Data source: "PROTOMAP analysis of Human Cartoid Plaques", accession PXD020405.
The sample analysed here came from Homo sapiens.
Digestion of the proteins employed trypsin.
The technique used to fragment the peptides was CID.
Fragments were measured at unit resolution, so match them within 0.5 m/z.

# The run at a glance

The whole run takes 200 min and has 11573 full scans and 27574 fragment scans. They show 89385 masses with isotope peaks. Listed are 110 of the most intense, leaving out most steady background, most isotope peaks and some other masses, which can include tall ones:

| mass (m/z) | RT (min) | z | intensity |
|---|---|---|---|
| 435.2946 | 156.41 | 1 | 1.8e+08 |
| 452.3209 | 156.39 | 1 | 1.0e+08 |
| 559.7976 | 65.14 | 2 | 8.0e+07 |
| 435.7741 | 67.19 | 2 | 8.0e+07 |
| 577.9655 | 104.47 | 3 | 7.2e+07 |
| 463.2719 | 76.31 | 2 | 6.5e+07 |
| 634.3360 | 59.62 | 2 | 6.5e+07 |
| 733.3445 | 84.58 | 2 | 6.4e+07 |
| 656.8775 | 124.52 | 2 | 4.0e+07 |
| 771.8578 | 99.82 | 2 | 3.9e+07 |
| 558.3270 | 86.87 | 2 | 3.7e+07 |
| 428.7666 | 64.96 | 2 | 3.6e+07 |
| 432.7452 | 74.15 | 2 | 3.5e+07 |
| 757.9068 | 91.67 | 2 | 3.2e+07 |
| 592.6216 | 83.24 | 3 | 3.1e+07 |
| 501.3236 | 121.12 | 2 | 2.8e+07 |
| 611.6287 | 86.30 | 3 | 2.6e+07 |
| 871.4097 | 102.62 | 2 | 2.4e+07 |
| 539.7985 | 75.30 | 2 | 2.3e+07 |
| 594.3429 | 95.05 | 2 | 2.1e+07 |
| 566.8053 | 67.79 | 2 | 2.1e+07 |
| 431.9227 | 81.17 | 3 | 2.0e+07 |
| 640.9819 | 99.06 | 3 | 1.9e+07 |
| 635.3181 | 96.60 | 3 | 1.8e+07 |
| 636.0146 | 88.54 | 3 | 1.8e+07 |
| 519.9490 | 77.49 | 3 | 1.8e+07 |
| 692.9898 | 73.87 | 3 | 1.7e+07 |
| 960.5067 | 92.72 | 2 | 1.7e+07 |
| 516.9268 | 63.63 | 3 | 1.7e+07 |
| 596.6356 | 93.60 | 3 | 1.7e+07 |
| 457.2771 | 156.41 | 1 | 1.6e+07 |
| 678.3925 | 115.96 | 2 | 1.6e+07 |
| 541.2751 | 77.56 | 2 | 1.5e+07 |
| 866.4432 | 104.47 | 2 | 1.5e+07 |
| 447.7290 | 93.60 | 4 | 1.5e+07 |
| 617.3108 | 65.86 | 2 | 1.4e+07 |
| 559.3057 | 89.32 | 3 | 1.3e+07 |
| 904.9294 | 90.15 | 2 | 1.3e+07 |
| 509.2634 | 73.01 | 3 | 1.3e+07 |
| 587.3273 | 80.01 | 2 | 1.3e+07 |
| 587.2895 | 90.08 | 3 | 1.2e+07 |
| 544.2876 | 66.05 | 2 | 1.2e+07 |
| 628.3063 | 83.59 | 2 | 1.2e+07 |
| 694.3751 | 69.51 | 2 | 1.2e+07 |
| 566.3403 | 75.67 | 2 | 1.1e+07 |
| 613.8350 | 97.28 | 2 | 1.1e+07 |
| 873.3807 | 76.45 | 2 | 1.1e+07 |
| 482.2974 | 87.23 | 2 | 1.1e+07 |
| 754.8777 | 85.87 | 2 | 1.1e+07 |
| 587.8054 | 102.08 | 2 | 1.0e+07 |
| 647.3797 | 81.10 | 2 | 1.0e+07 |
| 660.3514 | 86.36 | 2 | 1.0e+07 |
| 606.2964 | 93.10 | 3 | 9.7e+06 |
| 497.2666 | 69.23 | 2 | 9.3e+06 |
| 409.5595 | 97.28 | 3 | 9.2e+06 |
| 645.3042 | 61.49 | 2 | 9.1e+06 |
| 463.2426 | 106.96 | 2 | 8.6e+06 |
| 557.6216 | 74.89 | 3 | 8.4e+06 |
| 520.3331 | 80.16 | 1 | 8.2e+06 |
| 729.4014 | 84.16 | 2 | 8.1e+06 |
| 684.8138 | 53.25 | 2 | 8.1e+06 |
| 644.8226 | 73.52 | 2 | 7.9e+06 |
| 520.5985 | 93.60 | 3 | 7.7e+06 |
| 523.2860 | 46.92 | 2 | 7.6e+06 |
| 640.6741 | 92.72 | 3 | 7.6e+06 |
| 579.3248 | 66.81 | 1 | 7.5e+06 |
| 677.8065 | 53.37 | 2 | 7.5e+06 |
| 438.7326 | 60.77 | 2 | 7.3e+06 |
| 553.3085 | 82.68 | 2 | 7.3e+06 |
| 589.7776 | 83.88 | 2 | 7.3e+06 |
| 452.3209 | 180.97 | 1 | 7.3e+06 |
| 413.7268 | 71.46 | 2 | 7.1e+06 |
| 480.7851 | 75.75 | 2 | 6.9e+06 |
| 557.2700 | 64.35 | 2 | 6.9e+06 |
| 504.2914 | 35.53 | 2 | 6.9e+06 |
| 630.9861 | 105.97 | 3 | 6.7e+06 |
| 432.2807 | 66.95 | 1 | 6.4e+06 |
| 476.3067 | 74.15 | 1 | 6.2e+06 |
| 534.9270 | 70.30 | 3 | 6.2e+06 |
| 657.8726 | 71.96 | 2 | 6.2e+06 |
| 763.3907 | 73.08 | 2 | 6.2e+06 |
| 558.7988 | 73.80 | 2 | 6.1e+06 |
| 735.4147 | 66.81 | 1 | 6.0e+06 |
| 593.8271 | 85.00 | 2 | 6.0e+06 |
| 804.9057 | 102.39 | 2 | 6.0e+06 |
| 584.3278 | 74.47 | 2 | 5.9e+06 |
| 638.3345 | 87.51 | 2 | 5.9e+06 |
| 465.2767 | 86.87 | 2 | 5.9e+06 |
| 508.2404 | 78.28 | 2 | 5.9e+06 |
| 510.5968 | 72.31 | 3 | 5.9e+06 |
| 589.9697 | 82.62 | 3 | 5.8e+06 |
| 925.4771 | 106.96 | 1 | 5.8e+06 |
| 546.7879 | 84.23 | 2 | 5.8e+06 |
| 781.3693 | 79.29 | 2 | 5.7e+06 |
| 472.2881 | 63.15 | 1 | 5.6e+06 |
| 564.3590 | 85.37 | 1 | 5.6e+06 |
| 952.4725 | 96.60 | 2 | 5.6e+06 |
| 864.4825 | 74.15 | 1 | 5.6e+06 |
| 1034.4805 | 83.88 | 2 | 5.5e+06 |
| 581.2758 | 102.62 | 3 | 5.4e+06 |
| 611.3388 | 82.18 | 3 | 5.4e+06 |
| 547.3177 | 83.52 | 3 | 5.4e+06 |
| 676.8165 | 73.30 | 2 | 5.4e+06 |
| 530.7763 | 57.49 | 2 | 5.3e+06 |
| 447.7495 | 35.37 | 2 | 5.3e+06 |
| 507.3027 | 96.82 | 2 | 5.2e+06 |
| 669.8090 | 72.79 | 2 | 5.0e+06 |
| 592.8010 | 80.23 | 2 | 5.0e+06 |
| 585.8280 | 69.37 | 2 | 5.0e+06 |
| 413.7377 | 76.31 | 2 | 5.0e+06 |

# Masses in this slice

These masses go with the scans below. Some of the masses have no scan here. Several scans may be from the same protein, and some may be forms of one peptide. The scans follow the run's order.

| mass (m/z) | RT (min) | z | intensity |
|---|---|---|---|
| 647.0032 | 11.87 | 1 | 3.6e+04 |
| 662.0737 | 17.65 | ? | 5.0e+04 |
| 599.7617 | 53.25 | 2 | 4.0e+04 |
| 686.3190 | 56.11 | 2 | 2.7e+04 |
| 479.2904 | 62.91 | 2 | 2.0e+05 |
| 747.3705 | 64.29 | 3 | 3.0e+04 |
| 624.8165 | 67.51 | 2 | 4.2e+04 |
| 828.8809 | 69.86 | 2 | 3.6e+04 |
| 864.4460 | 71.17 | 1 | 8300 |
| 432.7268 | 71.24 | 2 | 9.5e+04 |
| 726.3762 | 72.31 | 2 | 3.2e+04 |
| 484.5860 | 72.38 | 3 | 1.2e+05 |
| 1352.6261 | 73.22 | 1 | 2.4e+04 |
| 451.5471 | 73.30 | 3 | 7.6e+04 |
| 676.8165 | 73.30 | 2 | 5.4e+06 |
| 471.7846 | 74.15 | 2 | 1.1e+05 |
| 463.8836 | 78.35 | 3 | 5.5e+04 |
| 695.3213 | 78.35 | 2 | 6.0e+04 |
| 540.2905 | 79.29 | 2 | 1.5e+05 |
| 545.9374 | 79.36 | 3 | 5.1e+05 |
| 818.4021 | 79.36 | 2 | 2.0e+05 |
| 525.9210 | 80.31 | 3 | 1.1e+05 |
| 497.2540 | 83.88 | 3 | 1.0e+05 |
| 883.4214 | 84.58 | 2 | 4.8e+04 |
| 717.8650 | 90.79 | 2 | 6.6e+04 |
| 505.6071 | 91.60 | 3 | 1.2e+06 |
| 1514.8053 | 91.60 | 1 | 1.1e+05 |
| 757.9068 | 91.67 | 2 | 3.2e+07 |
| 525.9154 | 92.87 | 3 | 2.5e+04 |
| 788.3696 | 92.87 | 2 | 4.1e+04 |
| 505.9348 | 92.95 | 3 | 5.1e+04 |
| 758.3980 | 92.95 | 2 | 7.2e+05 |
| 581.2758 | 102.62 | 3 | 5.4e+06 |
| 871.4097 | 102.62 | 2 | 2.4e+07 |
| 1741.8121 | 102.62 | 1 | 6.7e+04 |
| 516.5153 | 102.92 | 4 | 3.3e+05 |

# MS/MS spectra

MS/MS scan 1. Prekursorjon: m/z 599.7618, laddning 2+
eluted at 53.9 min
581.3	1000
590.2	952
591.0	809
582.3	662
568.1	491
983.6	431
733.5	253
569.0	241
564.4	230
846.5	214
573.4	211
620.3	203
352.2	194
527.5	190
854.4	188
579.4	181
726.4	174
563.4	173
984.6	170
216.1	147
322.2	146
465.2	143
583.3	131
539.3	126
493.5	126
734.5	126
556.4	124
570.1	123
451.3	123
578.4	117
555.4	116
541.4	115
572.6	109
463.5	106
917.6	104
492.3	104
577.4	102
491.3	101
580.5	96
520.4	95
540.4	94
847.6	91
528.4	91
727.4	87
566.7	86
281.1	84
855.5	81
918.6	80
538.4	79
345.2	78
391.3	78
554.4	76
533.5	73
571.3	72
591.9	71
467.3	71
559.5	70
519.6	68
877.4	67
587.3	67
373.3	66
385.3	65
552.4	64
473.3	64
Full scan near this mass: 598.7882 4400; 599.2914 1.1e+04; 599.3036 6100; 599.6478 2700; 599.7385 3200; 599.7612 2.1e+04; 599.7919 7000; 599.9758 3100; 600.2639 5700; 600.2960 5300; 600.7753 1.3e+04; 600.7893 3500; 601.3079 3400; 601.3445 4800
Candidate peptides:
1. SQEQM[Oxidation]QEFR, very high
Source protein: Alpha-actinin-4 (ACTN4, O43707)
Fragment annotation:
- 322.2: y2
- 451.3: y3
- 579.4: y4
- 726.4: y5
- 854.4: y6
- 983.6: y7
- 492.3: y7^2
- 556.4: y8^2
- 216.1: b2
- 345.2: b3
- 473.3: b4
- 620.3: b5
- 877.4: b7
- 727.4: y5 M+1
- 855.5: y6 M+1
- 984.6: y7 M+1

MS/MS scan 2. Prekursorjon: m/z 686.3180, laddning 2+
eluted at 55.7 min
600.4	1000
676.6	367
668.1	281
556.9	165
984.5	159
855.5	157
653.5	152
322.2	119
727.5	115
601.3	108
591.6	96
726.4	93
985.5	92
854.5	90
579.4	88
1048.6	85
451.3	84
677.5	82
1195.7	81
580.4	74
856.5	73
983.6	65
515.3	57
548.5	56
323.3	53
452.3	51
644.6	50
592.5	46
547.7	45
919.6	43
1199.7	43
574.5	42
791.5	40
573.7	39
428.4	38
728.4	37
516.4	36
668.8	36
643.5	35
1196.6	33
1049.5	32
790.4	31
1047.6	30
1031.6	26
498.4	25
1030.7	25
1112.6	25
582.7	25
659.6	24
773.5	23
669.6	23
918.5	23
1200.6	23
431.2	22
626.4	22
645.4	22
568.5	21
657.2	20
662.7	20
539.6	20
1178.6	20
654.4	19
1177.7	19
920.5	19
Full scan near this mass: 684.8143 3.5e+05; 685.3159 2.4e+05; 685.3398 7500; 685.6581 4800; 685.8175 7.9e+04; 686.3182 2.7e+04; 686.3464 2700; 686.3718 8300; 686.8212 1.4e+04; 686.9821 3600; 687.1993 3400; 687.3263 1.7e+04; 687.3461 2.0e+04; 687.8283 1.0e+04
Candidate peptides:
1. QMQQQEHDSLK, high
Source protein: Protein-cysteine N-palmitoyltransferase HHAT (HHAT, Q5VTY9)
Fragment annotation:
- 984.5: y8
- 773.5: b6
- 498.4: b4-H2O
- 556.9: y9^2 or b9^2
- 985.5: y8 M+1

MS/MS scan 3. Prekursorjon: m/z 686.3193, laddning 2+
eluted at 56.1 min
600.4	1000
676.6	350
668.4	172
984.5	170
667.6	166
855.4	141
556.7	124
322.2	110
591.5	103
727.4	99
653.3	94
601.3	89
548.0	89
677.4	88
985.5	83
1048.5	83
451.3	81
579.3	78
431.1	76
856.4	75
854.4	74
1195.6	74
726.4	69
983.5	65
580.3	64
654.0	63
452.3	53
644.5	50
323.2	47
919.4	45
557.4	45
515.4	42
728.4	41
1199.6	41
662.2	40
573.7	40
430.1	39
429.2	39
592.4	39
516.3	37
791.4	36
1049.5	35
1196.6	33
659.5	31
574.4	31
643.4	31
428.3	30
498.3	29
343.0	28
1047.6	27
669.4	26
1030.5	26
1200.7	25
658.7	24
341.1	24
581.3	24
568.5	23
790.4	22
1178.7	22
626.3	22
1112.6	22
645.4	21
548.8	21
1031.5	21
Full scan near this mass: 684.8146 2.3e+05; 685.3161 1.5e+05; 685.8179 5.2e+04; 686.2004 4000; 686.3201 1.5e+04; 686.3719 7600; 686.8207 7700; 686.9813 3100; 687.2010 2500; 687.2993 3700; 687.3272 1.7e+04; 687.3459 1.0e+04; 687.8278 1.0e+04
Candidate peptides:
1. QMQQQEHDSLK, high
Source protein: Protein-cysteine N-palmitoyltransferase HHAT (HHAT, Q5VTY9)
Fragment annotation:
- 984.5: y8
- 498.3: b4-H2O
- 626.3: b5-H2O
- 548.0: y9-H2O^2 or b9-H2O^2
- 556.7: y9^2 or b9^2
- 985.5: y8 M+1

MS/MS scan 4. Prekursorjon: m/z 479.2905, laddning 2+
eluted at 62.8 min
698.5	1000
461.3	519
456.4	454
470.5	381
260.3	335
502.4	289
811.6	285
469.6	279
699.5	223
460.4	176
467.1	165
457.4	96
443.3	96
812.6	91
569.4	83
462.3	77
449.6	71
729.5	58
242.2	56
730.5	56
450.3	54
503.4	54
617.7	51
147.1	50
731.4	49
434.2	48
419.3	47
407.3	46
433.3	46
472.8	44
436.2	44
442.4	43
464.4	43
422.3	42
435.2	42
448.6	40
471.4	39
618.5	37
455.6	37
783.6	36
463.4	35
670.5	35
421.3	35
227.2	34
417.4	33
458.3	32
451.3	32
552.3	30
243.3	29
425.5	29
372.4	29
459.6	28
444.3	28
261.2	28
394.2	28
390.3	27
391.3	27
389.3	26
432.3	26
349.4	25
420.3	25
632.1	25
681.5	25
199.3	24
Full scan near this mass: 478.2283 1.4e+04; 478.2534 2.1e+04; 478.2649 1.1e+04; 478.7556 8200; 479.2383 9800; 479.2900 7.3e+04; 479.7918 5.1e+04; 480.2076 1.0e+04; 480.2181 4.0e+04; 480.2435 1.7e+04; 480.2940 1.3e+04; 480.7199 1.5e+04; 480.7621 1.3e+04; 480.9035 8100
Candidate peptides:
1. RAIDLEIK, very high
Source protein: Nexilin (NEXN, Q0ZGT2)
Fragment annotation:
- 147.1: y1
- 260.3: y2
- 389.3: y3
- 502.4: y4
- 456.4: b4
- 569.4: b5
- 698.5: b6
- 811.6: b7
- 242.2: y2-H2O
- 552.3: b5-NH3
- 670.5: a6
- 470.5: prec-H2O^2
- 457.4: b4 M+1
- 503.4: y4 M+1
- 699.5: b6 M+1
- 812.6: b7 M+1

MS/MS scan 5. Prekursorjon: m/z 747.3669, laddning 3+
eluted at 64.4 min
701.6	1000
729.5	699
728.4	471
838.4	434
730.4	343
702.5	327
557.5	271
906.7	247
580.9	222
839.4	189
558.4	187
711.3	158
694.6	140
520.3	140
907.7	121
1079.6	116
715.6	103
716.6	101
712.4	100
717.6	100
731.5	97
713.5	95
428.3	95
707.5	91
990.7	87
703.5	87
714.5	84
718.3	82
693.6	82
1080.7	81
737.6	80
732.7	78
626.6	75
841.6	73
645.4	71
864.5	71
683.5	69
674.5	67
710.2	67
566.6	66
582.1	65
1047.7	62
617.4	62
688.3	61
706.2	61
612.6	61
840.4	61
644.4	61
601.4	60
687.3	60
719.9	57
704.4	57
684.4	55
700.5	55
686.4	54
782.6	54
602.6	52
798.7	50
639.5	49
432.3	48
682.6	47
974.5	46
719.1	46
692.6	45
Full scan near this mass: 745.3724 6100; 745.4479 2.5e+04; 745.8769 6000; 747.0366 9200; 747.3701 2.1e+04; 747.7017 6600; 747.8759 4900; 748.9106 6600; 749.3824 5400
Candidate peptides:
1. TC[Carbamidomethyl]RPEGHPPQPEAPQEPALK isolated at M+1, low
2. TC[Carbamidomethyl]RPEGHPPQPEAPQ[Deamidated]EPALK, very low
3. TC[Carbamidomethyl]RPEGHPPQ[Deamidated]PEAPQEPALK, very low
Source protein: Fibulin-2 (FBLN2, P98095), if the peptide is right
Fragment annotation (top candidate):
- 428.3: y4
- 557.5: y5
- 782.6: y7
- 1079.6: y10
- 701.6: y13^2
- 798.7: y15^2
- 838.4: b7
- 580.9: b10^2
- 729.5: b13^2
- 906.7: b16^2
- 990.7: b18^2
- 839.4: b7 M+1
- 1080.7: y10 M+1

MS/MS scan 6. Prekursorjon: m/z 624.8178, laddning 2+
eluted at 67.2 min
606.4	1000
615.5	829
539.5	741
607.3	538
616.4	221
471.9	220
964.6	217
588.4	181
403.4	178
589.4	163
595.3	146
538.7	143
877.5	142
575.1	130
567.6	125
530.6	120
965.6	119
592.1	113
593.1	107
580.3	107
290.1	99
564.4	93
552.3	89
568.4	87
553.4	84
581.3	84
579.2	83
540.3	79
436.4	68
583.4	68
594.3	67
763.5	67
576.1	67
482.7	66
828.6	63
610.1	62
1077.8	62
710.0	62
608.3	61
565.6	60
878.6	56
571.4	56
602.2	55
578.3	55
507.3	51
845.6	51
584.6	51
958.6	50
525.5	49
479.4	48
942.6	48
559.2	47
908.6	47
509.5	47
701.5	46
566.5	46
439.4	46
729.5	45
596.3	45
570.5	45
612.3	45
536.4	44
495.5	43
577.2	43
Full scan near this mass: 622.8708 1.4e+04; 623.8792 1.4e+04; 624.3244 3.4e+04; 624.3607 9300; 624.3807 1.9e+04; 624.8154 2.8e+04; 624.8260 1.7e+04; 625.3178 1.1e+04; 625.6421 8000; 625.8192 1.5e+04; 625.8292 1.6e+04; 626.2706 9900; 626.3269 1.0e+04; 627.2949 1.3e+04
Candidate peptides:
1. VALSNM[Oxidation]NVIDR isolated at M+1, moderate
Source protein: Puromycin-sensitive aminopeptidase (NPEPPS, P55786) (or a close relative), if the peptide is right
Fragment annotation:
- 290.1: y2
- 403.4: y3
- 763.5: y6
- 877.5: y7
- 439.4: y7^2
- 964.6: y8
- 539.5: y9^2
- 575.1: y10^2
- 845.6: b8
- 958.6: b9
- 530.6: y9-H2O^2
- 729.5: b7-NH3
- 828.6: b8-NH3
- 615.5: prec-H2O^2
- 878.6: y7 M+1
- 965.6: y8 M+1

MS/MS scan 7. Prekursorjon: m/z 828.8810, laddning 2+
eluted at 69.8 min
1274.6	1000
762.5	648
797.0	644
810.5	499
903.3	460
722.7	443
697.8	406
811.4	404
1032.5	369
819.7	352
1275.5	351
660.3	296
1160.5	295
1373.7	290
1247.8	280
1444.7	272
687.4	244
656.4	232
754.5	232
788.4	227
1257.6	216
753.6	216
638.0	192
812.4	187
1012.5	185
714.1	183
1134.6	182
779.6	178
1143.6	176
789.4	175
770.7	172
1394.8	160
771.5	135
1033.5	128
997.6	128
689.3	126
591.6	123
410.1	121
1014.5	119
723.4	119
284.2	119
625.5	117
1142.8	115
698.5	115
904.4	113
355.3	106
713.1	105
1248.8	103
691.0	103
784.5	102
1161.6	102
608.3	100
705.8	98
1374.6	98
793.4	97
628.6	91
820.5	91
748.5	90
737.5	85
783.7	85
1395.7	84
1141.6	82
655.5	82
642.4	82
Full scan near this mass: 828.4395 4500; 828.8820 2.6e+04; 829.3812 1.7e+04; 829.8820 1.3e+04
Candidate peptides:
1. VLAVNQENEHLM[Oxidation]ED, very high
Source protein: Alpha-actinin-4 (ACTN4, O43707)
Fragment annotation:
- 410.1: y3
- 660.3: y5
- 789.4: y6
- 903.3: y7
- 1032.5: y8
- 1160.5: y9
- 1274.6: y10
- 638.0: y10^2
- 1373.7: y11
- 687.4: y11^2
- 1444.7: y12
- 722.7: y12^2
- 779.6: y13^2
- 284.2: b3
- 625.5: b6
- 754.5: b7
- 997.6: b9
- 1134.6: b10
- 1247.8: b11
- 1394.8: b12
- 762.5: b13^2
- 1257.6: y10-NH3
- 737.5: b7-NH3
- 355.3: a4
- 819.7: prec-H2O^2
- 904.4: y7 M+1
- 1033.5: y8 M+1
- 1161.6: y9 M+1
- 1248.8: b11 M+1
- 1275.5: y10 M+1
- 1374.6: y11 M+1
- 1395.7: b12 M+1

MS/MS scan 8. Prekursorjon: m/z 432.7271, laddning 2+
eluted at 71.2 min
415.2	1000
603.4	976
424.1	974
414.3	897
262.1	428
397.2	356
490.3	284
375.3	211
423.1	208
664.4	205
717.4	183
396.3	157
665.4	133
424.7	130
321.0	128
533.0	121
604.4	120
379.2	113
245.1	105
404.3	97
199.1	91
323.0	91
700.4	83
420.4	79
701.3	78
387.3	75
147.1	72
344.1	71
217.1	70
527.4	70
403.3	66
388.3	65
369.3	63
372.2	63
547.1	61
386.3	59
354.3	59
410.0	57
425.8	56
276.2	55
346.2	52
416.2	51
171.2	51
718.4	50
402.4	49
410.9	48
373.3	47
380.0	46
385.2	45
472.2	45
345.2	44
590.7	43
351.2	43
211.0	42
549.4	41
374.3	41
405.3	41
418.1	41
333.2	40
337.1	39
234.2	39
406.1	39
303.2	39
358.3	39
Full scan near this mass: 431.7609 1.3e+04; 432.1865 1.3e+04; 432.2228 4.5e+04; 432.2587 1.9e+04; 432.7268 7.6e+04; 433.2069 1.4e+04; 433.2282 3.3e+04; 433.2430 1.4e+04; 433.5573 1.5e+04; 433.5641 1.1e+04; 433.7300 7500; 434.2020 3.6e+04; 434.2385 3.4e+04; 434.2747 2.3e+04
Candidate peptides:
1. FNLDVEK, very high
Source protein: Integrin alpha-8 (ITGA8, P53708)
Fragment annotation:
- 147.1: y1
- 276.2: y2
- 603.4: y5
- 717.4: y6
- 262.1: b2
- 245.1: b2-NH3
- 234.2: a2
- 375.3: y3 or b3
- 490.3: y4 or b4
- 700.4: b6-H2O or y6-NH3
- 424.1: prec-H2O^2
- 604.4: y5 M+1

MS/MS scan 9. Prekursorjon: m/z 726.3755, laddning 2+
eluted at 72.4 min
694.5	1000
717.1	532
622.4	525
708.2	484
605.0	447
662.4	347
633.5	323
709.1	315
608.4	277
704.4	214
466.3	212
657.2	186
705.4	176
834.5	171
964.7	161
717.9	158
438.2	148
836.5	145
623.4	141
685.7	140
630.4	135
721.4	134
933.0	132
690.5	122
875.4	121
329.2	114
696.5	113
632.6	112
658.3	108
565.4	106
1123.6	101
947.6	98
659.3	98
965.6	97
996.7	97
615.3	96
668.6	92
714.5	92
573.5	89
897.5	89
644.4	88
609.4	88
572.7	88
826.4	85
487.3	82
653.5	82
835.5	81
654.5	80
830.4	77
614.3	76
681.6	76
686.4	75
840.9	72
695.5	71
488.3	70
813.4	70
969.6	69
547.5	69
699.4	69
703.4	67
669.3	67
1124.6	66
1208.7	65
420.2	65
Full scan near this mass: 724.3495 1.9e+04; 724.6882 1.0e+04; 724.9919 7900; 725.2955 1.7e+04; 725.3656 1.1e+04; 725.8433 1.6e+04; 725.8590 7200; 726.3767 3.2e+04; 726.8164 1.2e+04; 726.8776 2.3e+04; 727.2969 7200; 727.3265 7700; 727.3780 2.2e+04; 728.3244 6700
Candidate peptides:
1. AGN[Deamidated]NM[Oxidation]LLVGVHGPR, high
2. AGNN[Deamidated]M[Oxidation]LLVGVHGPR, very low
The site of the modification is ambiguous.
Source protein: Filamin-A (FLNA, P21333)
Fragment annotation (top candidate):
- 329.2: y3
- 466.3: y4
- 565.4: y5
- 622.4: y6
- 721.4: y7
- 834.5: y8
- 947.6: y9
- 1208.7: y11
- 605.0: y11^2
- 662.4: y12^2
- 830.4: b8
- 1123.6: b11
- 704.4: y7-NH3
- 487.3: b5-H2O
- 813.4: b8-NH3
- 969.6: b10-NH3
- 717.1: prec-H2O^2
- 623.4: y6 M+1
- 835.5: y8 M+1
- 1124.6: b11 M+1

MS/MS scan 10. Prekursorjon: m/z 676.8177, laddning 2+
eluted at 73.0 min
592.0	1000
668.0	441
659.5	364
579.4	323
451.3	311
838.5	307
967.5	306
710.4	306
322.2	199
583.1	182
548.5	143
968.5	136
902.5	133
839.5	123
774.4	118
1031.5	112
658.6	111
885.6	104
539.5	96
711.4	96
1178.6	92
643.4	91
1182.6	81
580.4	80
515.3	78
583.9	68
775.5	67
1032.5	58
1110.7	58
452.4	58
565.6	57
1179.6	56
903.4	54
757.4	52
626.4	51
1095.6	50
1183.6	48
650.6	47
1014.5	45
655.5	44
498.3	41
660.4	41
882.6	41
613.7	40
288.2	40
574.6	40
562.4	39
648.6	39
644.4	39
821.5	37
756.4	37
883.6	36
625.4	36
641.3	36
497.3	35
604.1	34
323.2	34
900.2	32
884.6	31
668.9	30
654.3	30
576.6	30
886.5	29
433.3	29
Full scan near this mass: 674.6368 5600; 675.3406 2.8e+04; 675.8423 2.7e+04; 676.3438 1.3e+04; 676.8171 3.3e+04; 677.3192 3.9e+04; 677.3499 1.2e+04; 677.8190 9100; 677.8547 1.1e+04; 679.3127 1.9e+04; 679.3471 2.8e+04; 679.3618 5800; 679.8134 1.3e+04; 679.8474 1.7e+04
Against scan 1, this peptide measures about 154.11 Da heavier. The peaks in common include scan 1's y2, y3 and y4. Moved by the same mass: scan 1's b5 to 774.4 (b7 here), b7 to 1031.5 (b9 here).
Candidate peptides:
1. GISQEQMQEFR, very high
Source protein: Alpha-actinin-4 (ACTN4, O43707)
Fragment annotation:
- 322.2: y2
- 451.3: y3
- 579.4: y4
- 710.4: y5
- 838.5: y6
- 967.5: y7
- 1095.6: y8
- 548.5: y8^2
- 1182.6: y9
- 592.0: y9^2
- 515.3: b5
- 643.4: b6
- 774.4: b7
- 902.5: b8
- 1031.5: b9
- 1178.6: b10
- 433.3: y3-H2O
- 562.4: y4-NH3
- 821.5: y6-NH3
- 539.5: y8-H2O^2
- 497.3: b5-H2O
- 498.3: b5-NH3
- 625.4: b6-H2O
- 626.4: b6-NH3
- 756.4: b7-H2O
- 757.4: b7-NH3
- 885.6: b8-NH3
- 1014.5: b9-NH3
- 668.0: prec-H2O^2
- 452.4: y3 M+1
- 580.4: y4 M+1
- 644.4: b6 M+1
- 711.4: y5 M+1
- 775.5: b7 M+1
- 839.5: y6 M+1
- 886.5: b8-NH3 M+1
- 903.4: b8 M+1
- 968.5: y7 M+1
- 1032.5: b9 M+1
- 1179.6: b10 M+1
- 1183.6: y9 M+1

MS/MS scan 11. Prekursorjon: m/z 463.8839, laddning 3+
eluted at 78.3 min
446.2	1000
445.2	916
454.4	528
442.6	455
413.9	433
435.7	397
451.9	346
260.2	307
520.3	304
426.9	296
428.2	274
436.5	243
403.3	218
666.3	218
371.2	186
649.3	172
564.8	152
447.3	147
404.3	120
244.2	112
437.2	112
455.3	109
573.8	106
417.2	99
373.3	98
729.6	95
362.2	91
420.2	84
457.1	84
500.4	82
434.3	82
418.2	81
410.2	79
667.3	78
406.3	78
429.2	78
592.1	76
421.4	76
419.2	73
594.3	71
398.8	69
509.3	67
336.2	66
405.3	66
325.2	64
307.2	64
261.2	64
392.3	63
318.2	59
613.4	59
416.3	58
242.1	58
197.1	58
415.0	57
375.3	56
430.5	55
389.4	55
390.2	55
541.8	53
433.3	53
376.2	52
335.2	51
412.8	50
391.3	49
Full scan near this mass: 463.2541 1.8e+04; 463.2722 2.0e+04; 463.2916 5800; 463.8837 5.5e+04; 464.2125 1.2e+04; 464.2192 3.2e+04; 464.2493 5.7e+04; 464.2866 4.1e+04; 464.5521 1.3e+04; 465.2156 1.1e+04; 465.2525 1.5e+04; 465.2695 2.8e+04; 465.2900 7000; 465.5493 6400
Candidate peptides:
1. LHIDDM[Oxidation]EFEPK, very high
Source protein: Vascular cell adhesion protein 1 (VCAM1, P19320)
Fragment annotation:
- 244.2: y2
- 373.3: y3
- 520.3: y4
- 649.3: y5
- 325.2: y5^2
- 398.8: y6^2
- 594.3: b5
- 371.2: b6^2
- 435.7: b7^2
- 509.3: b8^2
- 573.8: b9^2
- 362.2: b6-H2O^2
- 500.4: b8-H2O^2
- 564.8: b9-H2O^2

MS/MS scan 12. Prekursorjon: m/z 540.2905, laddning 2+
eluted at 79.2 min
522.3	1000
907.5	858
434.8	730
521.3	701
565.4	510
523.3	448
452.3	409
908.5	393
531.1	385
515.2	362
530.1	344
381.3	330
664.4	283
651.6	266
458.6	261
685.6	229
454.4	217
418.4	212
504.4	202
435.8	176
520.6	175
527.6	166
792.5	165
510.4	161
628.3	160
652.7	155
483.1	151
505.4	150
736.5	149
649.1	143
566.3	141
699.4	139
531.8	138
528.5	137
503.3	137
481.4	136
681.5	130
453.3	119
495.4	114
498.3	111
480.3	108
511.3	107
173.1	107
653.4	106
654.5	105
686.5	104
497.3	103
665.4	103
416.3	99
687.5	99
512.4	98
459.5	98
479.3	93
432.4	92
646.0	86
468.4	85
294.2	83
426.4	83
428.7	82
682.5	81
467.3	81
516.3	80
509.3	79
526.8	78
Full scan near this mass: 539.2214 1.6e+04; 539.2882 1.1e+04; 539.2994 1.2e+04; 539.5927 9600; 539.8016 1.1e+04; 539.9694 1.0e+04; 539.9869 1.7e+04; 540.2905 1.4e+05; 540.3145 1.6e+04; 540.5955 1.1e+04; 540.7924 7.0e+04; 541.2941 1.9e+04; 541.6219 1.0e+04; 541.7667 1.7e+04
Candidate peptides:
1. TADQVIASFK, very high
Source protein: Alpha-actinin-4 (ACTN4, O43707)
Fragment annotation:
- 294.2: y2
- 381.3: y3
- 452.3: y4
- 565.4: y5
- 664.4: y6
- 792.5: y7
- 907.5: y8
- 454.4: y8^2
- 173.1: b2
- 416.3: b4
- 515.2: b5
- 628.3: b6
- 699.4: b7
- 497.3: b5-H2O
- 498.3: b5-NH3
- 531.1: prec-H2O^2
- 453.3: y4 M+1
- 516.3: b5 M+1
- 566.3: y5 M+1
- 665.4: y6 M+1
- 908.5: y8 M+1

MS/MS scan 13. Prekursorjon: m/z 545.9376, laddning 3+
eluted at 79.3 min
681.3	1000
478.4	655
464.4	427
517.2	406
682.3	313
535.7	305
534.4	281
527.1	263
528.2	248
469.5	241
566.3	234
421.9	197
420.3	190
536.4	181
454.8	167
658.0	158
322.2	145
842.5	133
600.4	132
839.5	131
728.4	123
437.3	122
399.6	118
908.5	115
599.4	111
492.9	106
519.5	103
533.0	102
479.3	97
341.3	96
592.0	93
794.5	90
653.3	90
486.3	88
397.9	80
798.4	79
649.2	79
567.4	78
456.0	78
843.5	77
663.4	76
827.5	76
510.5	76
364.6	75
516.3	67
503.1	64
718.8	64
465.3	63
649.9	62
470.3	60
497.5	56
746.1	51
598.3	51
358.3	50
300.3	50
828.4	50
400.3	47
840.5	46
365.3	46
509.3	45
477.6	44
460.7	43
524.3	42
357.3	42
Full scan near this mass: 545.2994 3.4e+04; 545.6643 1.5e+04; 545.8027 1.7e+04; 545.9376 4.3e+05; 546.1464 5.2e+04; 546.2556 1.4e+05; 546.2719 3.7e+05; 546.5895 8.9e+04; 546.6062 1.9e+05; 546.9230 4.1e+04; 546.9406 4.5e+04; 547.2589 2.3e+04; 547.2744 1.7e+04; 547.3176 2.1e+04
Candidate peptides:
1. KAGTQIENIDEDFR, very high
Source protein: Alpha-actinin-4 (ACTN4, O43707)
Fragment annotation:
- 322.2: y2
- 437.3: y3
- 566.3: y4
- 681.3: y5
- 794.5: y6
- 908.5: y7
- 454.8: y7^2
- 519.5: y8^2
- 718.8: y12^2
- 358.3: b4
- 486.3: b5
- 599.4: b6
- 300.3: b6^2
- 728.4: b7
- 842.5: b8
- 421.9: b8^2
- 478.4: b9^2
- 535.7: b10^2
- 600.4: b11^2
- 658.0: b12^2
- 663.4: y5-H2O
- 469.5: b9-H2O^2
- 567.4: y4 M+1
- 682.3: y5 M+1
- 843.5: b8 M+1

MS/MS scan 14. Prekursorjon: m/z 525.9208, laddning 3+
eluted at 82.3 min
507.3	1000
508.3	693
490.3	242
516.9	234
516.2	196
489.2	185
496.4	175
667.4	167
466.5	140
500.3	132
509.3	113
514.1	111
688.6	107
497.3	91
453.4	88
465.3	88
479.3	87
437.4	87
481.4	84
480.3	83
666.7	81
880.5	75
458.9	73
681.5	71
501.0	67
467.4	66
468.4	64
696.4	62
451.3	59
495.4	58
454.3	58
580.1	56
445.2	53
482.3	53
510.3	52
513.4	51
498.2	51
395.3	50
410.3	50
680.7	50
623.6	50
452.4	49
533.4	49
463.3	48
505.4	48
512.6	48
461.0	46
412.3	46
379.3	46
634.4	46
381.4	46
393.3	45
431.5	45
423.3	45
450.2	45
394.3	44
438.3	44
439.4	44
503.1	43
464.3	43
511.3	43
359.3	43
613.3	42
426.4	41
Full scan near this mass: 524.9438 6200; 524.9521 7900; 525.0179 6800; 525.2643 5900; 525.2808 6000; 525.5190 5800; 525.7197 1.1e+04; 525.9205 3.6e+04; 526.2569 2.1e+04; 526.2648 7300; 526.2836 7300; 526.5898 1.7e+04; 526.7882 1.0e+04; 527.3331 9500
Candidate peptides:
1. ELPPDQAEYC[Propionamide]IAR, low
Source protein: Alpha-actinin-4 (ACTN4, O43707) (or a close relative), if the peptide is right
Fragment annotation:
- 359.3: y3
- 533.4: y4
- 696.4: y5
- 667.4: y11^2
- 437.4: b4
- 880.5: b8
- 516.2: y4-NH3

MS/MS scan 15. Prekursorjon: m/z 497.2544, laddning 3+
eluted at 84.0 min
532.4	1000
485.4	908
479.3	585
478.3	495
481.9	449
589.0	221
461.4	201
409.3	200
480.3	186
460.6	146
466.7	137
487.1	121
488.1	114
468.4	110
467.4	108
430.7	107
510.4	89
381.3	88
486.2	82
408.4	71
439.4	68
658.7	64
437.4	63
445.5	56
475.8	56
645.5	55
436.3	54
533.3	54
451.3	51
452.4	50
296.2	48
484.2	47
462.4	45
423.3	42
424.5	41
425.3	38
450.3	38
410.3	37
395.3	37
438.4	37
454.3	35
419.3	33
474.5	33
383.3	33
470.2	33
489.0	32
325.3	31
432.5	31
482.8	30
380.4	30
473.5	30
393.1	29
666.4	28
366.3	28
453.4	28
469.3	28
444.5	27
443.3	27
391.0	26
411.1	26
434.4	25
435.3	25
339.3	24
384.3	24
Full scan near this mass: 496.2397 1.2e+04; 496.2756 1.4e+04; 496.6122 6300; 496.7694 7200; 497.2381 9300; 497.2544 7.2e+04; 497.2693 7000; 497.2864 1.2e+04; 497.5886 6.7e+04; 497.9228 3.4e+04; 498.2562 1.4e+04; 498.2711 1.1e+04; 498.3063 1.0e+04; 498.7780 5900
Candidate peptides:
1. STTELGENLQELR, low
Source protein: Utrophin (UTRN, P46939), if the peptide is right
Fragment annotation:
- 419.3: b4
- 532.4: b5
- 533.3: b5 M+1

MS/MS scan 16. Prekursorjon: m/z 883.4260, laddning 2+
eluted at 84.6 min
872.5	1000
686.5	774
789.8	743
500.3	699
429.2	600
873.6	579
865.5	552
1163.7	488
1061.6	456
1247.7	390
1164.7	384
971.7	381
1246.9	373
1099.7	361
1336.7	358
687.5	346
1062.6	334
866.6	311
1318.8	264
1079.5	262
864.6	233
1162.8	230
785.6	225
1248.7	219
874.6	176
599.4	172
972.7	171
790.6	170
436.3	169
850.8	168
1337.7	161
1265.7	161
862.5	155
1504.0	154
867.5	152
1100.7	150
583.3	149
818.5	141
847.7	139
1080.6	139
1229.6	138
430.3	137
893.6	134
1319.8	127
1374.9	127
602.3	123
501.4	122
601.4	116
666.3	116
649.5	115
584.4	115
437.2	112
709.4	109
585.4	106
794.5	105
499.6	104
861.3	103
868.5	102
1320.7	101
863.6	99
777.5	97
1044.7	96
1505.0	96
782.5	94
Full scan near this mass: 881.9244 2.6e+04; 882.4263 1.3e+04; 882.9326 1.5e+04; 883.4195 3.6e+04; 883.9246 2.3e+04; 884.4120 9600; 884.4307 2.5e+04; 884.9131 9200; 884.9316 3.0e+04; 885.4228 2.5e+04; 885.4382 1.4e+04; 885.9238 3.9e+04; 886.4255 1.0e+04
Candidate peptides:
1. NM[Oxidation]EQFQVSVSVAPNAK isolated at M+1, high
Source protein: Inter-alpha-trypsin inhibitor heavy chain H4 (ITIH4, Q14624)
Fragment annotation:
- 429.2: y4
- 500.3: y5
- 599.4: y6
- 686.5: y7
- 785.6: y8
- 872.5: y9
- 971.7: y10
- 1099.7: y11
- 1246.9: y12
- 1374.9: y13
- 666.3: b5
- 893.6: b7
- 1079.5: b9
- 1265.7: b11
- 1336.7: b12
- 1061.6: b9-H2O
- 1247.7: b11-H2O
- 430.3: y4 M+1
- 501.4: y5 M+1
- 687.5: y7 M+1
- 873.6: y9 M+1
- 972.7: y10 M+1
- 1062.6: b9-H2O M+1
- 1080.6: b9 M+1
- 1100.7: y11 M+1
- 1248.7: b11-H2O M+1
- 1337.7: b12 M+1

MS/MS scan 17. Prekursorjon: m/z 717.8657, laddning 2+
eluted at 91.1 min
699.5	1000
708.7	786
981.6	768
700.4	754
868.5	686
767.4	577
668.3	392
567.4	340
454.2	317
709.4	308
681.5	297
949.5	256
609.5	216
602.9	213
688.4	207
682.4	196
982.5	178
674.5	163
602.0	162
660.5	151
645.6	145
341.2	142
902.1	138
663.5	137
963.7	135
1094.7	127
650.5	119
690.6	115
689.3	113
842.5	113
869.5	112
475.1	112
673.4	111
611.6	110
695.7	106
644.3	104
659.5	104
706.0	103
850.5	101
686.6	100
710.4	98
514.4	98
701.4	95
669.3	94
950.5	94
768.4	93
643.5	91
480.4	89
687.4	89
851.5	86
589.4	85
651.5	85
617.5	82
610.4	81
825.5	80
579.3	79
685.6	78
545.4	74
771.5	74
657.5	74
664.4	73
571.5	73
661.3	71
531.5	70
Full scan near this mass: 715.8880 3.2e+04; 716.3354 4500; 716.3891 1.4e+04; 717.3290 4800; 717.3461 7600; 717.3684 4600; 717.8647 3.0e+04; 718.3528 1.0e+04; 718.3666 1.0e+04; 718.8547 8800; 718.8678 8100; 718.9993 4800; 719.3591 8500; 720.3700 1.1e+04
Candidate peptides:
1. DPQILTGTETFGR, very high
Source protein: Integrin alpha-8 (ITGA8, P53708)
Fragment annotation:
- 480.4: y4
- 609.5: y5
- 710.4: y6
- 767.4: y7
- 868.5: y8
- 981.6: y9
- 1094.7: y10
- 660.5: y12^2
- 341.2: b3
- 454.2: b4
- 567.4: b5
- 668.3: b6
- 650.5: b6-H2O
- 708.7: prec-H2O^2
- 610.4: y5 M+1
- 669.3: b6 M+1
- 768.4: y7 M+1
- 869.5: y8 M+1
- 982.5: y9 M+1

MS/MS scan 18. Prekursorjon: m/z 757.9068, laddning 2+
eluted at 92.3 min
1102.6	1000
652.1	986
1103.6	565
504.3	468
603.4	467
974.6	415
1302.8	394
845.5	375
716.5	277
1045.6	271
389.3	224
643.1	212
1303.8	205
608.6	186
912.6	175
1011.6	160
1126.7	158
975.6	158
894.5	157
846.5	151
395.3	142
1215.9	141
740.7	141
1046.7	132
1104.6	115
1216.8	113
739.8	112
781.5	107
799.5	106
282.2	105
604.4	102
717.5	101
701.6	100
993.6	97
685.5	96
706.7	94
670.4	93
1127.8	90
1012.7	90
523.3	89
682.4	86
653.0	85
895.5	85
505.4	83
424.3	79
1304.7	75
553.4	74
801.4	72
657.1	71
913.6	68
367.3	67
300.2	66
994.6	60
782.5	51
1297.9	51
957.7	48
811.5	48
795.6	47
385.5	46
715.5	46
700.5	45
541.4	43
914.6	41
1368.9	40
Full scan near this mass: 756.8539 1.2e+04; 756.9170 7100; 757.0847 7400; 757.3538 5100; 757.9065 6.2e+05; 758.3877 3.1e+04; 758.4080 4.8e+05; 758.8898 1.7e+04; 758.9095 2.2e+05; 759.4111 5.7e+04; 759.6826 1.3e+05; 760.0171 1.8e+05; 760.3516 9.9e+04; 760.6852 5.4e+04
Candidate peptides:
1. LVSIGAEEIVDGNAK, very high
Source protein: Alpha-actinin-4 (ACTN4, O43707)
Fragment annotation:
- 389.3: y4
- 504.3: y5
- 603.4: y6
- 716.5: y7
- 845.5: y8
- 974.6: y9
- 1045.6: y10
- 1102.6: y11
- 608.6: y12^2
- 1302.8: y13
- 652.1: y13^2
- 701.6: y14^2
- 300.2: b3
- 541.4: b6
- 670.4: b7
- 799.5: b8
- 912.6: b9
- 1011.6: b10
- 1126.7: b11
- 1297.9: b13
- 1368.9: b14
- 957.7: y9-NH3
- 282.2: b3-H2O
- 395.3: b4-H2O
- 781.5: b8-H2O
- 894.5: b9-H2O
- 993.6: b10-H2O
- 385.5: a4
- 523.3: b6-H2O or y10^2
- 505.4: y5 M+1
- 604.4: y6 M+1
- 717.5: y7 M+1
- 782.5: b8-H2O M+1
- 846.5: y8 M+1
- 895.5: b9-H2O M+1
- 913.6: b9 M+1
- 975.6: y9 M+1
- 1012.7: b10 M+1
- 1046.7: y10 M+1
- 1103.6: y11 M+1
- 1127.8: b11 M+1
- 1303.8: y13 M+1

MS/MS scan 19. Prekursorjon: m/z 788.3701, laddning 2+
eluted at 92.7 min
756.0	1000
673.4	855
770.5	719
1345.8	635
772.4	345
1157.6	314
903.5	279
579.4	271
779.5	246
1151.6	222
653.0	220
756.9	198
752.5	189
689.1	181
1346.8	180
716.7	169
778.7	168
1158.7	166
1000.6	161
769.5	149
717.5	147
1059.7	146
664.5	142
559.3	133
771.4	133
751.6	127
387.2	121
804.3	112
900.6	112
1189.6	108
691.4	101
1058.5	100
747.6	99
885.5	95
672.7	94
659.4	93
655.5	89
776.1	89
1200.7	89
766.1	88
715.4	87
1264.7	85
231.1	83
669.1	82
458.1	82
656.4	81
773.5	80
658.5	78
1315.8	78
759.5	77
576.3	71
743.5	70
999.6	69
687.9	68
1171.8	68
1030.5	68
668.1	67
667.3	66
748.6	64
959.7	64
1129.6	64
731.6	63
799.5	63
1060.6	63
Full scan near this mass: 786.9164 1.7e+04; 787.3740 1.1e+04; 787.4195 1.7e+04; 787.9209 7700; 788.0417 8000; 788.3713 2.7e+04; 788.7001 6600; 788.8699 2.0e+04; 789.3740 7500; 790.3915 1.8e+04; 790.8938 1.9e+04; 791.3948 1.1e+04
Candidate peptides:
1. M[Oxidation]LDAEDIVNTARPD, very high
Source protein: Alpha-actinin-4 (ACTN4, O43707)
Fragment annotation:
- 231.1: y2
- 387.2: y3
- 559.3: y5
- 673.4: y6
- 772.4: y7
- 1000.6: y9
- 1129.6: y10
- 1200.7: y11
- 1315.8: y12
- 658.5: y12^2
- 576.3: b5
- 691.4: b6
- 804.3: b7
- 903.5: b8
- 1189.6: b11
- 1345.8: b12
- 655.5: y6-H2O
- 999.6: b9-H2O
- 885.5: y8 or b8-H2O
- 779.5: prec-H2O^2
- 773.5: y7 M+1
- 1346.8: b12 M+1

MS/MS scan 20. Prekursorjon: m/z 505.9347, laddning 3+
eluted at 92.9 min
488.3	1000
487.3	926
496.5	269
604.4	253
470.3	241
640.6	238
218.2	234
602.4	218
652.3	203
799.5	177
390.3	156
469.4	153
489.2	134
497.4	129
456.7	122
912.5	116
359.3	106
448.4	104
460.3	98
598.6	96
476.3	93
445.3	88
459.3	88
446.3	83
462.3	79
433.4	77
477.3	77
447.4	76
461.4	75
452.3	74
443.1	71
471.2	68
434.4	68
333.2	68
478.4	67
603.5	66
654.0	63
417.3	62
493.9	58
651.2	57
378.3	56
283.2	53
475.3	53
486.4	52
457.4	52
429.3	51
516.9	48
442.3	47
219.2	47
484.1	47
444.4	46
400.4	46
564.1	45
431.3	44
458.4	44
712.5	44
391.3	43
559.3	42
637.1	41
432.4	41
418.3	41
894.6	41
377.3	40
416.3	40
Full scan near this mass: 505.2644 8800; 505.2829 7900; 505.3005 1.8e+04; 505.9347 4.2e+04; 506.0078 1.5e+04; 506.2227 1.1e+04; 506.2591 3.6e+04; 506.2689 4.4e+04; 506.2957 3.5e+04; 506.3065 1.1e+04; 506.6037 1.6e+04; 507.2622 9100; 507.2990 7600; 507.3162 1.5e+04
Relative to scan 18, this peptide measures about 0.98 Da heavier. Recurring here: that scan's b8, b9 and y13^2.
Candidate peptides:
1. LVSIGAEEIVDGN[Deamidated]AK, high
Source protein: Alpha-actinin-4 (ACTN4, O43707)
Fragment annotation:
- 218.2: y2
- 333.2: y3
- 390.3: y4
- 604.4: y6
- 359.3: y7^2
- 488.3: y9^2
- 652.3: y13^2
- 470.3: b5
- 799.5: b8
- 912.5: b9
- 456.7: b9^2
- 487.3: y5-H2O
- 452.3: b5-H2O
- 471.2: b5 M+1

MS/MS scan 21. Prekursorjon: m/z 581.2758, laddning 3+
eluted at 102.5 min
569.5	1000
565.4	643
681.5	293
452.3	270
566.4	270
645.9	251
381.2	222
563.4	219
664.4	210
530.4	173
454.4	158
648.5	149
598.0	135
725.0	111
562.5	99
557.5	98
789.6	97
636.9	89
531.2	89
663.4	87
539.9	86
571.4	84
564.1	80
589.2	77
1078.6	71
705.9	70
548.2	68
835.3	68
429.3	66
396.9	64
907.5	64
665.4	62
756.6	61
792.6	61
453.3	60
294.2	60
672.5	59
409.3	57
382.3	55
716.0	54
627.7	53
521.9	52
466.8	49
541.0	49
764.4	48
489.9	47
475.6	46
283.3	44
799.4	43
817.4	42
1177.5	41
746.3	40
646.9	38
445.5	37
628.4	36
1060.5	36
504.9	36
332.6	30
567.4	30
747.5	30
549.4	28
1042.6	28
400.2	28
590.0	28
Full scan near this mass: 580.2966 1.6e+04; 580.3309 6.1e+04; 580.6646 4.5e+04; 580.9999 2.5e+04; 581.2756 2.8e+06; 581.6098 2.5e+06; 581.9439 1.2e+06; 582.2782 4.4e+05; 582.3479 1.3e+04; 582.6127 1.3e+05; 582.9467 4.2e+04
Against scan 12, the neutral mass is about 662.24 Da heavier. The peaks in common include that scan's y2, y3, y4, y5, y6, y7, y8 and y8^2. Shifted by that mass: that scan's b2 to 835.3 (b8 here), b4 to 1078.6 (b10 here), b5 to 1177.5 (b11 here).
Candidate peptides:
1. ETTDTDTADQVIASFK, very high
Source protein: Alpha-actinin-4 (ACTN4, O43707)
Fragment annotation:
- 294.2: y2
- 381.2: y3
- 452.3: y4
- 565.4: y5
- 283.3: y5^2
- 664.4: y6
- 792.6: y7
- 907.5: y8
- 454.4: y8^2
- 489.9: y9^2
- 598.0: y11^2
- 648.5: y12^2
- 705.9: y13^2
- 756.6: y14^2
- 548.2: b5
- 663.4: b6
- 764.4: b7
- 835.3: b8
- 1078.6: b10
- 539.9: b10^2
- 1177.5: b11
- 645.9: b12^2
- 681.5: b13^2
- 725.0: b14^2
- 429.3: b4-H2O
- 746.3: b7-H2O
- 1060.5: b10-H2O
- 636.9: b12-H2O^2
- 789.6: b15-H2O^2
- 382.3: y3 M+1
- 453.3: y4 M+1
- 549.4: b5 M+1
- 566.4: y5 M+1
- 665.4: y6 M+1

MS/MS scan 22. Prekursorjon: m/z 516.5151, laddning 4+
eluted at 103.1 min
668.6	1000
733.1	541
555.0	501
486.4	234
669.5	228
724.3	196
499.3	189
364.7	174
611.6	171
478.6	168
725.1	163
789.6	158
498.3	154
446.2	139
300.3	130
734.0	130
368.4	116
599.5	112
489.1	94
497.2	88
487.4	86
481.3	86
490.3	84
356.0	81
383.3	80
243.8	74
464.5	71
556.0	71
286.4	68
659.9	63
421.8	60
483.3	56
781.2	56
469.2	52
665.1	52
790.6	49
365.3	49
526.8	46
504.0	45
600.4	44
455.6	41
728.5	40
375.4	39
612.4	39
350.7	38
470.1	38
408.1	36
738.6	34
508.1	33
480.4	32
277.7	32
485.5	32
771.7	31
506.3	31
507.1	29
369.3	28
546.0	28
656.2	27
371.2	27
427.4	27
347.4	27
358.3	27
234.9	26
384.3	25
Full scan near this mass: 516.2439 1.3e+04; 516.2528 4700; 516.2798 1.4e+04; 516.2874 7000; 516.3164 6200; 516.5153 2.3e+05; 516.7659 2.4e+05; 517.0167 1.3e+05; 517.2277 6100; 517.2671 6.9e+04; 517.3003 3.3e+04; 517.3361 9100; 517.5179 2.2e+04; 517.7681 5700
Candidate peptides: unassigned

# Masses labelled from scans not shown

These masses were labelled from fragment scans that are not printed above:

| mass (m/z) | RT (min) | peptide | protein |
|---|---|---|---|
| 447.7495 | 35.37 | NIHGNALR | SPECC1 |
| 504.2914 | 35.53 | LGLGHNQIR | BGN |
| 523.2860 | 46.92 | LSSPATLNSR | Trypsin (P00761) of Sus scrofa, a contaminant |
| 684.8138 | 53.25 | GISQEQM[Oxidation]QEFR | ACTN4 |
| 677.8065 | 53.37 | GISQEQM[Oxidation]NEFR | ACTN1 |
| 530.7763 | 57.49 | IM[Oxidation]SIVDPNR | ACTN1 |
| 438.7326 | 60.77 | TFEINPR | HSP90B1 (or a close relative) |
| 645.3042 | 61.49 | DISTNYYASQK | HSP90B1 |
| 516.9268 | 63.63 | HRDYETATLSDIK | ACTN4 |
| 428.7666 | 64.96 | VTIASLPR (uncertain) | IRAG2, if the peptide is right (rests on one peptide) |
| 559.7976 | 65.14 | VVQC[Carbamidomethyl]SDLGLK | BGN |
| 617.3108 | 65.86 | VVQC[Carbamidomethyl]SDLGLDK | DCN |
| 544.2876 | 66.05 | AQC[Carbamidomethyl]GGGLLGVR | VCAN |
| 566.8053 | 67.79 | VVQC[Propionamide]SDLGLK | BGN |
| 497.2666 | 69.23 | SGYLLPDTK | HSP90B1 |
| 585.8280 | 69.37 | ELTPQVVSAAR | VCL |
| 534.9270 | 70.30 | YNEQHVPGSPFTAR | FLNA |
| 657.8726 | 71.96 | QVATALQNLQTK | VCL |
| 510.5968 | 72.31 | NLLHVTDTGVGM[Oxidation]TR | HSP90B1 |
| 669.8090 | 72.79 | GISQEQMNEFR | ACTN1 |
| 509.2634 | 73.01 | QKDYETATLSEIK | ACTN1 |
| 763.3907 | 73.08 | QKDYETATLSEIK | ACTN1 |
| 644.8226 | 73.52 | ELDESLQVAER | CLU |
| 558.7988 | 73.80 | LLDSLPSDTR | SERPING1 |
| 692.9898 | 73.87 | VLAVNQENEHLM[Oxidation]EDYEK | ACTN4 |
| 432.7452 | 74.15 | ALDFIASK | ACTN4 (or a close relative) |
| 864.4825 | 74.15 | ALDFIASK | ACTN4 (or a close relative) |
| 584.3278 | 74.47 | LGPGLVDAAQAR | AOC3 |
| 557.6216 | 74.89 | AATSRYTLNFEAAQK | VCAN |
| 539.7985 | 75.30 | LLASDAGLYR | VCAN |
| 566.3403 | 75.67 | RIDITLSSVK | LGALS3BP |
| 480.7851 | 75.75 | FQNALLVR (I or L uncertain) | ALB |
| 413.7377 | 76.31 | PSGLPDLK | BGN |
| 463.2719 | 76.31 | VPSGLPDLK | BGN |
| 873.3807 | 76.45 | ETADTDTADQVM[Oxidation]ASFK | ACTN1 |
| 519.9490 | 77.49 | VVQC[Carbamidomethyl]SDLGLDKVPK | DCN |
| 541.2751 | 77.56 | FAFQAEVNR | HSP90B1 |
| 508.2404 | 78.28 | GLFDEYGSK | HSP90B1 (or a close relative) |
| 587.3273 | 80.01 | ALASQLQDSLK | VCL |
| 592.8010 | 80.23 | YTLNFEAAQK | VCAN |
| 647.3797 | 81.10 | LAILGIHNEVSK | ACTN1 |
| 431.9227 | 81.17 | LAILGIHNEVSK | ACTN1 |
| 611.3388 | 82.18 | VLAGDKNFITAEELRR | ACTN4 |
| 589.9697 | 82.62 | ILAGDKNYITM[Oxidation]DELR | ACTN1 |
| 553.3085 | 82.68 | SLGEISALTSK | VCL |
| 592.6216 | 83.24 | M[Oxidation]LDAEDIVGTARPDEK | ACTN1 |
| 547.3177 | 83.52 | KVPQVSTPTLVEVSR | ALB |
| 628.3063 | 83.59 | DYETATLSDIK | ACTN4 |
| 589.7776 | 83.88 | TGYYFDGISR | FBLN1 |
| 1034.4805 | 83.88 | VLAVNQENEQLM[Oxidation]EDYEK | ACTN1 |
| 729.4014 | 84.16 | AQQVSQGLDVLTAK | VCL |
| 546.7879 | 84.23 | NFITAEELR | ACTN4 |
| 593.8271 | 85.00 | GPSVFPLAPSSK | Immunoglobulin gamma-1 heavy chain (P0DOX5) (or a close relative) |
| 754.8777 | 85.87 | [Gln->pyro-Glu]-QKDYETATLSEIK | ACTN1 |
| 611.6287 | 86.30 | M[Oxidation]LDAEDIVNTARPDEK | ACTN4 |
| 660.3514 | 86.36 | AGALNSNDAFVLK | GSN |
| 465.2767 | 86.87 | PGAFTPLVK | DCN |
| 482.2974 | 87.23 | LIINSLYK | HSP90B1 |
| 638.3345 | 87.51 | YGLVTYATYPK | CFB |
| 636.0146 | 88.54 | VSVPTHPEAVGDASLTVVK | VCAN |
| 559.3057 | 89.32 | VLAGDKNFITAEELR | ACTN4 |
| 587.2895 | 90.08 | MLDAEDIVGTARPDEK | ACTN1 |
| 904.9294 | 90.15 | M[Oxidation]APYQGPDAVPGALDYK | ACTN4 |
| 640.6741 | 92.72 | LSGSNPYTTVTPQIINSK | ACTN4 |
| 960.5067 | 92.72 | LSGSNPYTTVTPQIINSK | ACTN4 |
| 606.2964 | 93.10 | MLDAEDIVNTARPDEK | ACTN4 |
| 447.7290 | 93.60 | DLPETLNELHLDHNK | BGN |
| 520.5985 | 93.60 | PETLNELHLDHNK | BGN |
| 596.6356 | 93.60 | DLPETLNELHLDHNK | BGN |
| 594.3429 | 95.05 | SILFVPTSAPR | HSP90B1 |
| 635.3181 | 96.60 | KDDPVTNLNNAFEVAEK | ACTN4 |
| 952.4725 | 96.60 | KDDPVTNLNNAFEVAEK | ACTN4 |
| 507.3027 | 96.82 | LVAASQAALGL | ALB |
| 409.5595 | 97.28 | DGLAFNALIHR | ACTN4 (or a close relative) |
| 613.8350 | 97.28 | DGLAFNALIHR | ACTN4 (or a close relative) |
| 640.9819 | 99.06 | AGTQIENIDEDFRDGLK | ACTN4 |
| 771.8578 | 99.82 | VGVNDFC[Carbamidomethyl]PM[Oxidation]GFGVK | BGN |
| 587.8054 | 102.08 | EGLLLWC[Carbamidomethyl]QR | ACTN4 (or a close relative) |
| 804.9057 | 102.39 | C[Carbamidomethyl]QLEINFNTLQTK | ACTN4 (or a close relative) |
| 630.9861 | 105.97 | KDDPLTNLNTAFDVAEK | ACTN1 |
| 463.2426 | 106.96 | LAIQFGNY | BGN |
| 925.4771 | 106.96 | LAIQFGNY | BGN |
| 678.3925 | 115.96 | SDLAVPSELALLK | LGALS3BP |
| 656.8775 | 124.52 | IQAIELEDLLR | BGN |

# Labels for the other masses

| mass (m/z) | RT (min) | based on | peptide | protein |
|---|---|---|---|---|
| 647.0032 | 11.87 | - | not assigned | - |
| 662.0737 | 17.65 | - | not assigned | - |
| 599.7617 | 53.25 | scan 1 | SQEQM[Oxidation]QEFR | ACTN4 |
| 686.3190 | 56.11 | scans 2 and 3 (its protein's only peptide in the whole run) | QMQQQEHDSLK | HHAT (rests on one peptide) |
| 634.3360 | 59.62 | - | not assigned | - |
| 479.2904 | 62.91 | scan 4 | RAIDLEIK | NEXN |
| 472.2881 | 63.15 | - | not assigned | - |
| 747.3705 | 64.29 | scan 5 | TC[Carbamidomethyl]RPEGHPPQPEAPQEPALK isolated at M+1 (uncertain) | FBLN2, if the peptide is right |
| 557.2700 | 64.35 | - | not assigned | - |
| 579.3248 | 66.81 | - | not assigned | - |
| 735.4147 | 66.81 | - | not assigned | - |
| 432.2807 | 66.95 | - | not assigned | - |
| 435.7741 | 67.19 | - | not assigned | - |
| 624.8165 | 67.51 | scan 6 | VALSNM[Oxidation]NVIDR isolated at M+1 (uncertain) | NPEPPS (or a close relative), if the peptide is right |
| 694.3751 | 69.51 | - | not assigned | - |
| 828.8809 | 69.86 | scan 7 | VLAVNQENEHLM[Oxidation]ED | ACTN4 |
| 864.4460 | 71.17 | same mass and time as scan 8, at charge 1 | FNLDVEK | ITGA8 |
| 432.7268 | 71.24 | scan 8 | FNLDVEK | ITGA8 |
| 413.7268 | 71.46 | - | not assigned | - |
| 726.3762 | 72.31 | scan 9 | AGN[Deamidated]NM[Oxidation]LLVGVHGPR (site uncertain) | FLNA |
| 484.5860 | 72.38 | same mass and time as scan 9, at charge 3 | AGN[Deamidated]NM[Oxidation]LLVGVHGPR (site uncertain) | FLNA |
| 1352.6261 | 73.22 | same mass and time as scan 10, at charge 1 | GISQEQMQEFR | ACTN4 |
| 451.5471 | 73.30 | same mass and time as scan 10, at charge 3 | GISQEQMQEFR | ACTN4 |
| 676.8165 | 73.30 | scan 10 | GISQEQMQEFR | ACTN4 |
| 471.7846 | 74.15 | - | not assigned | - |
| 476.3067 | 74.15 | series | likely a PEG-type polymer or detergent, one of a series 44.026 Da apart in neutral mass | - |
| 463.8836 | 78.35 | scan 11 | LHIDDM[Oxidation]EFEPK | VCAM1 |
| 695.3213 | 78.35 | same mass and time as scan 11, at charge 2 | LHIDDM[Oxidation]EFEPK | VCAM1 |
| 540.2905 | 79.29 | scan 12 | TADQVIASFK | ACTN4 |
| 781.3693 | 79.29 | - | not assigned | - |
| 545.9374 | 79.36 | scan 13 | KAGTQIENIDEDFR | ACTN4 |
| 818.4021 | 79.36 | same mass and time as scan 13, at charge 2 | KAGTQIENIDEDFR | ACTN4 |
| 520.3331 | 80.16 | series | likely a PEG-type polymer or detergent, one of a series 44.026 Da apart in neutral mass | - |
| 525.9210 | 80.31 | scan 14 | ELPPDQAEYC[Propionamide]IAR (only a guess) | ACTN4 (or a close relative), if the peptide is right |
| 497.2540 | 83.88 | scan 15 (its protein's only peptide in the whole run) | STTELGENLQELR (uncertain) | UTRN, if the peptide is right (rests on one peptide) |
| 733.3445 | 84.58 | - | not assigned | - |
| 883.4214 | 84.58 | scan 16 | NM[Oxidation]EQFQVSVSVAPNAK isolated at M+1 | ITIH4 |
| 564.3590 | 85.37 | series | likely a PEG-type polymer or detergent, one of a series 44.026 Da apart in neutral mass | - |
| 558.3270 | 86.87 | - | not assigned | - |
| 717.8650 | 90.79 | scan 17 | DPQILTGTETFGR | ITGA8 |
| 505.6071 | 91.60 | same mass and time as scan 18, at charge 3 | LVSIGAEEIVDGNAK | ACTN4 |
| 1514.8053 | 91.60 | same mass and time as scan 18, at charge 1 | LVSIGAEEIVDGNAK | ACTN4 |
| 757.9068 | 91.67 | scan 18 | LVSIGAEEIVDGNAK | ACTN4 |
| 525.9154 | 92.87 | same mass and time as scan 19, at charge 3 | M[Oxidation]LDAEDIVNTARPD | ACTN4 |
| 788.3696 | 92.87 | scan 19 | M[Oxidation]LDAEDIVNTARPD | ACTN4 |
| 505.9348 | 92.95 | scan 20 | LVSIGAEEIVDGN[Deamidated]AK | ACTN4 |
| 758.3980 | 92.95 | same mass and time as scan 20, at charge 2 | LVSIGAEEIVDGN[Deamidated]AK | ACTN4 |
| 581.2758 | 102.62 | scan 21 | ETTDTDTADQVIASFK | ACTN4 |
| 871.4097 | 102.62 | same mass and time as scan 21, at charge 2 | ETTDTDTADQVIASFK | ACTN4 |
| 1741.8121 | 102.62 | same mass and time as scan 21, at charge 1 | ETTDTDTADQVIASFK | ACTN4 |
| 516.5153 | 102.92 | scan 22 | not assigned | - |
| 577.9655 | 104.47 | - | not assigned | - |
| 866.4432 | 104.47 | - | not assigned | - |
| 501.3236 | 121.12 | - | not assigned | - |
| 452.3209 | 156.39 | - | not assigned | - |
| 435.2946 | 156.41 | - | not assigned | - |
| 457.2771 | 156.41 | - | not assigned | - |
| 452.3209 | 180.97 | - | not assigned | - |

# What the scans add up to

- Scans 1, 7, 10, 12, 13, 18, 19, 20 and 21: 8 peptides of Alpha-actinin-4 (ACTN4, O43707). These scans cover residues 66-79, 126-140, 240-253, 284-297, 761-771 and 838-853 of its 911 residues. Scan 14 may belong here too.
- Scans 8 and 17: 2 peptides of Integrin alpha-8 (ITGA8, P53708). These scans cover residues 39-45 and 373-385 of its 1063 residues.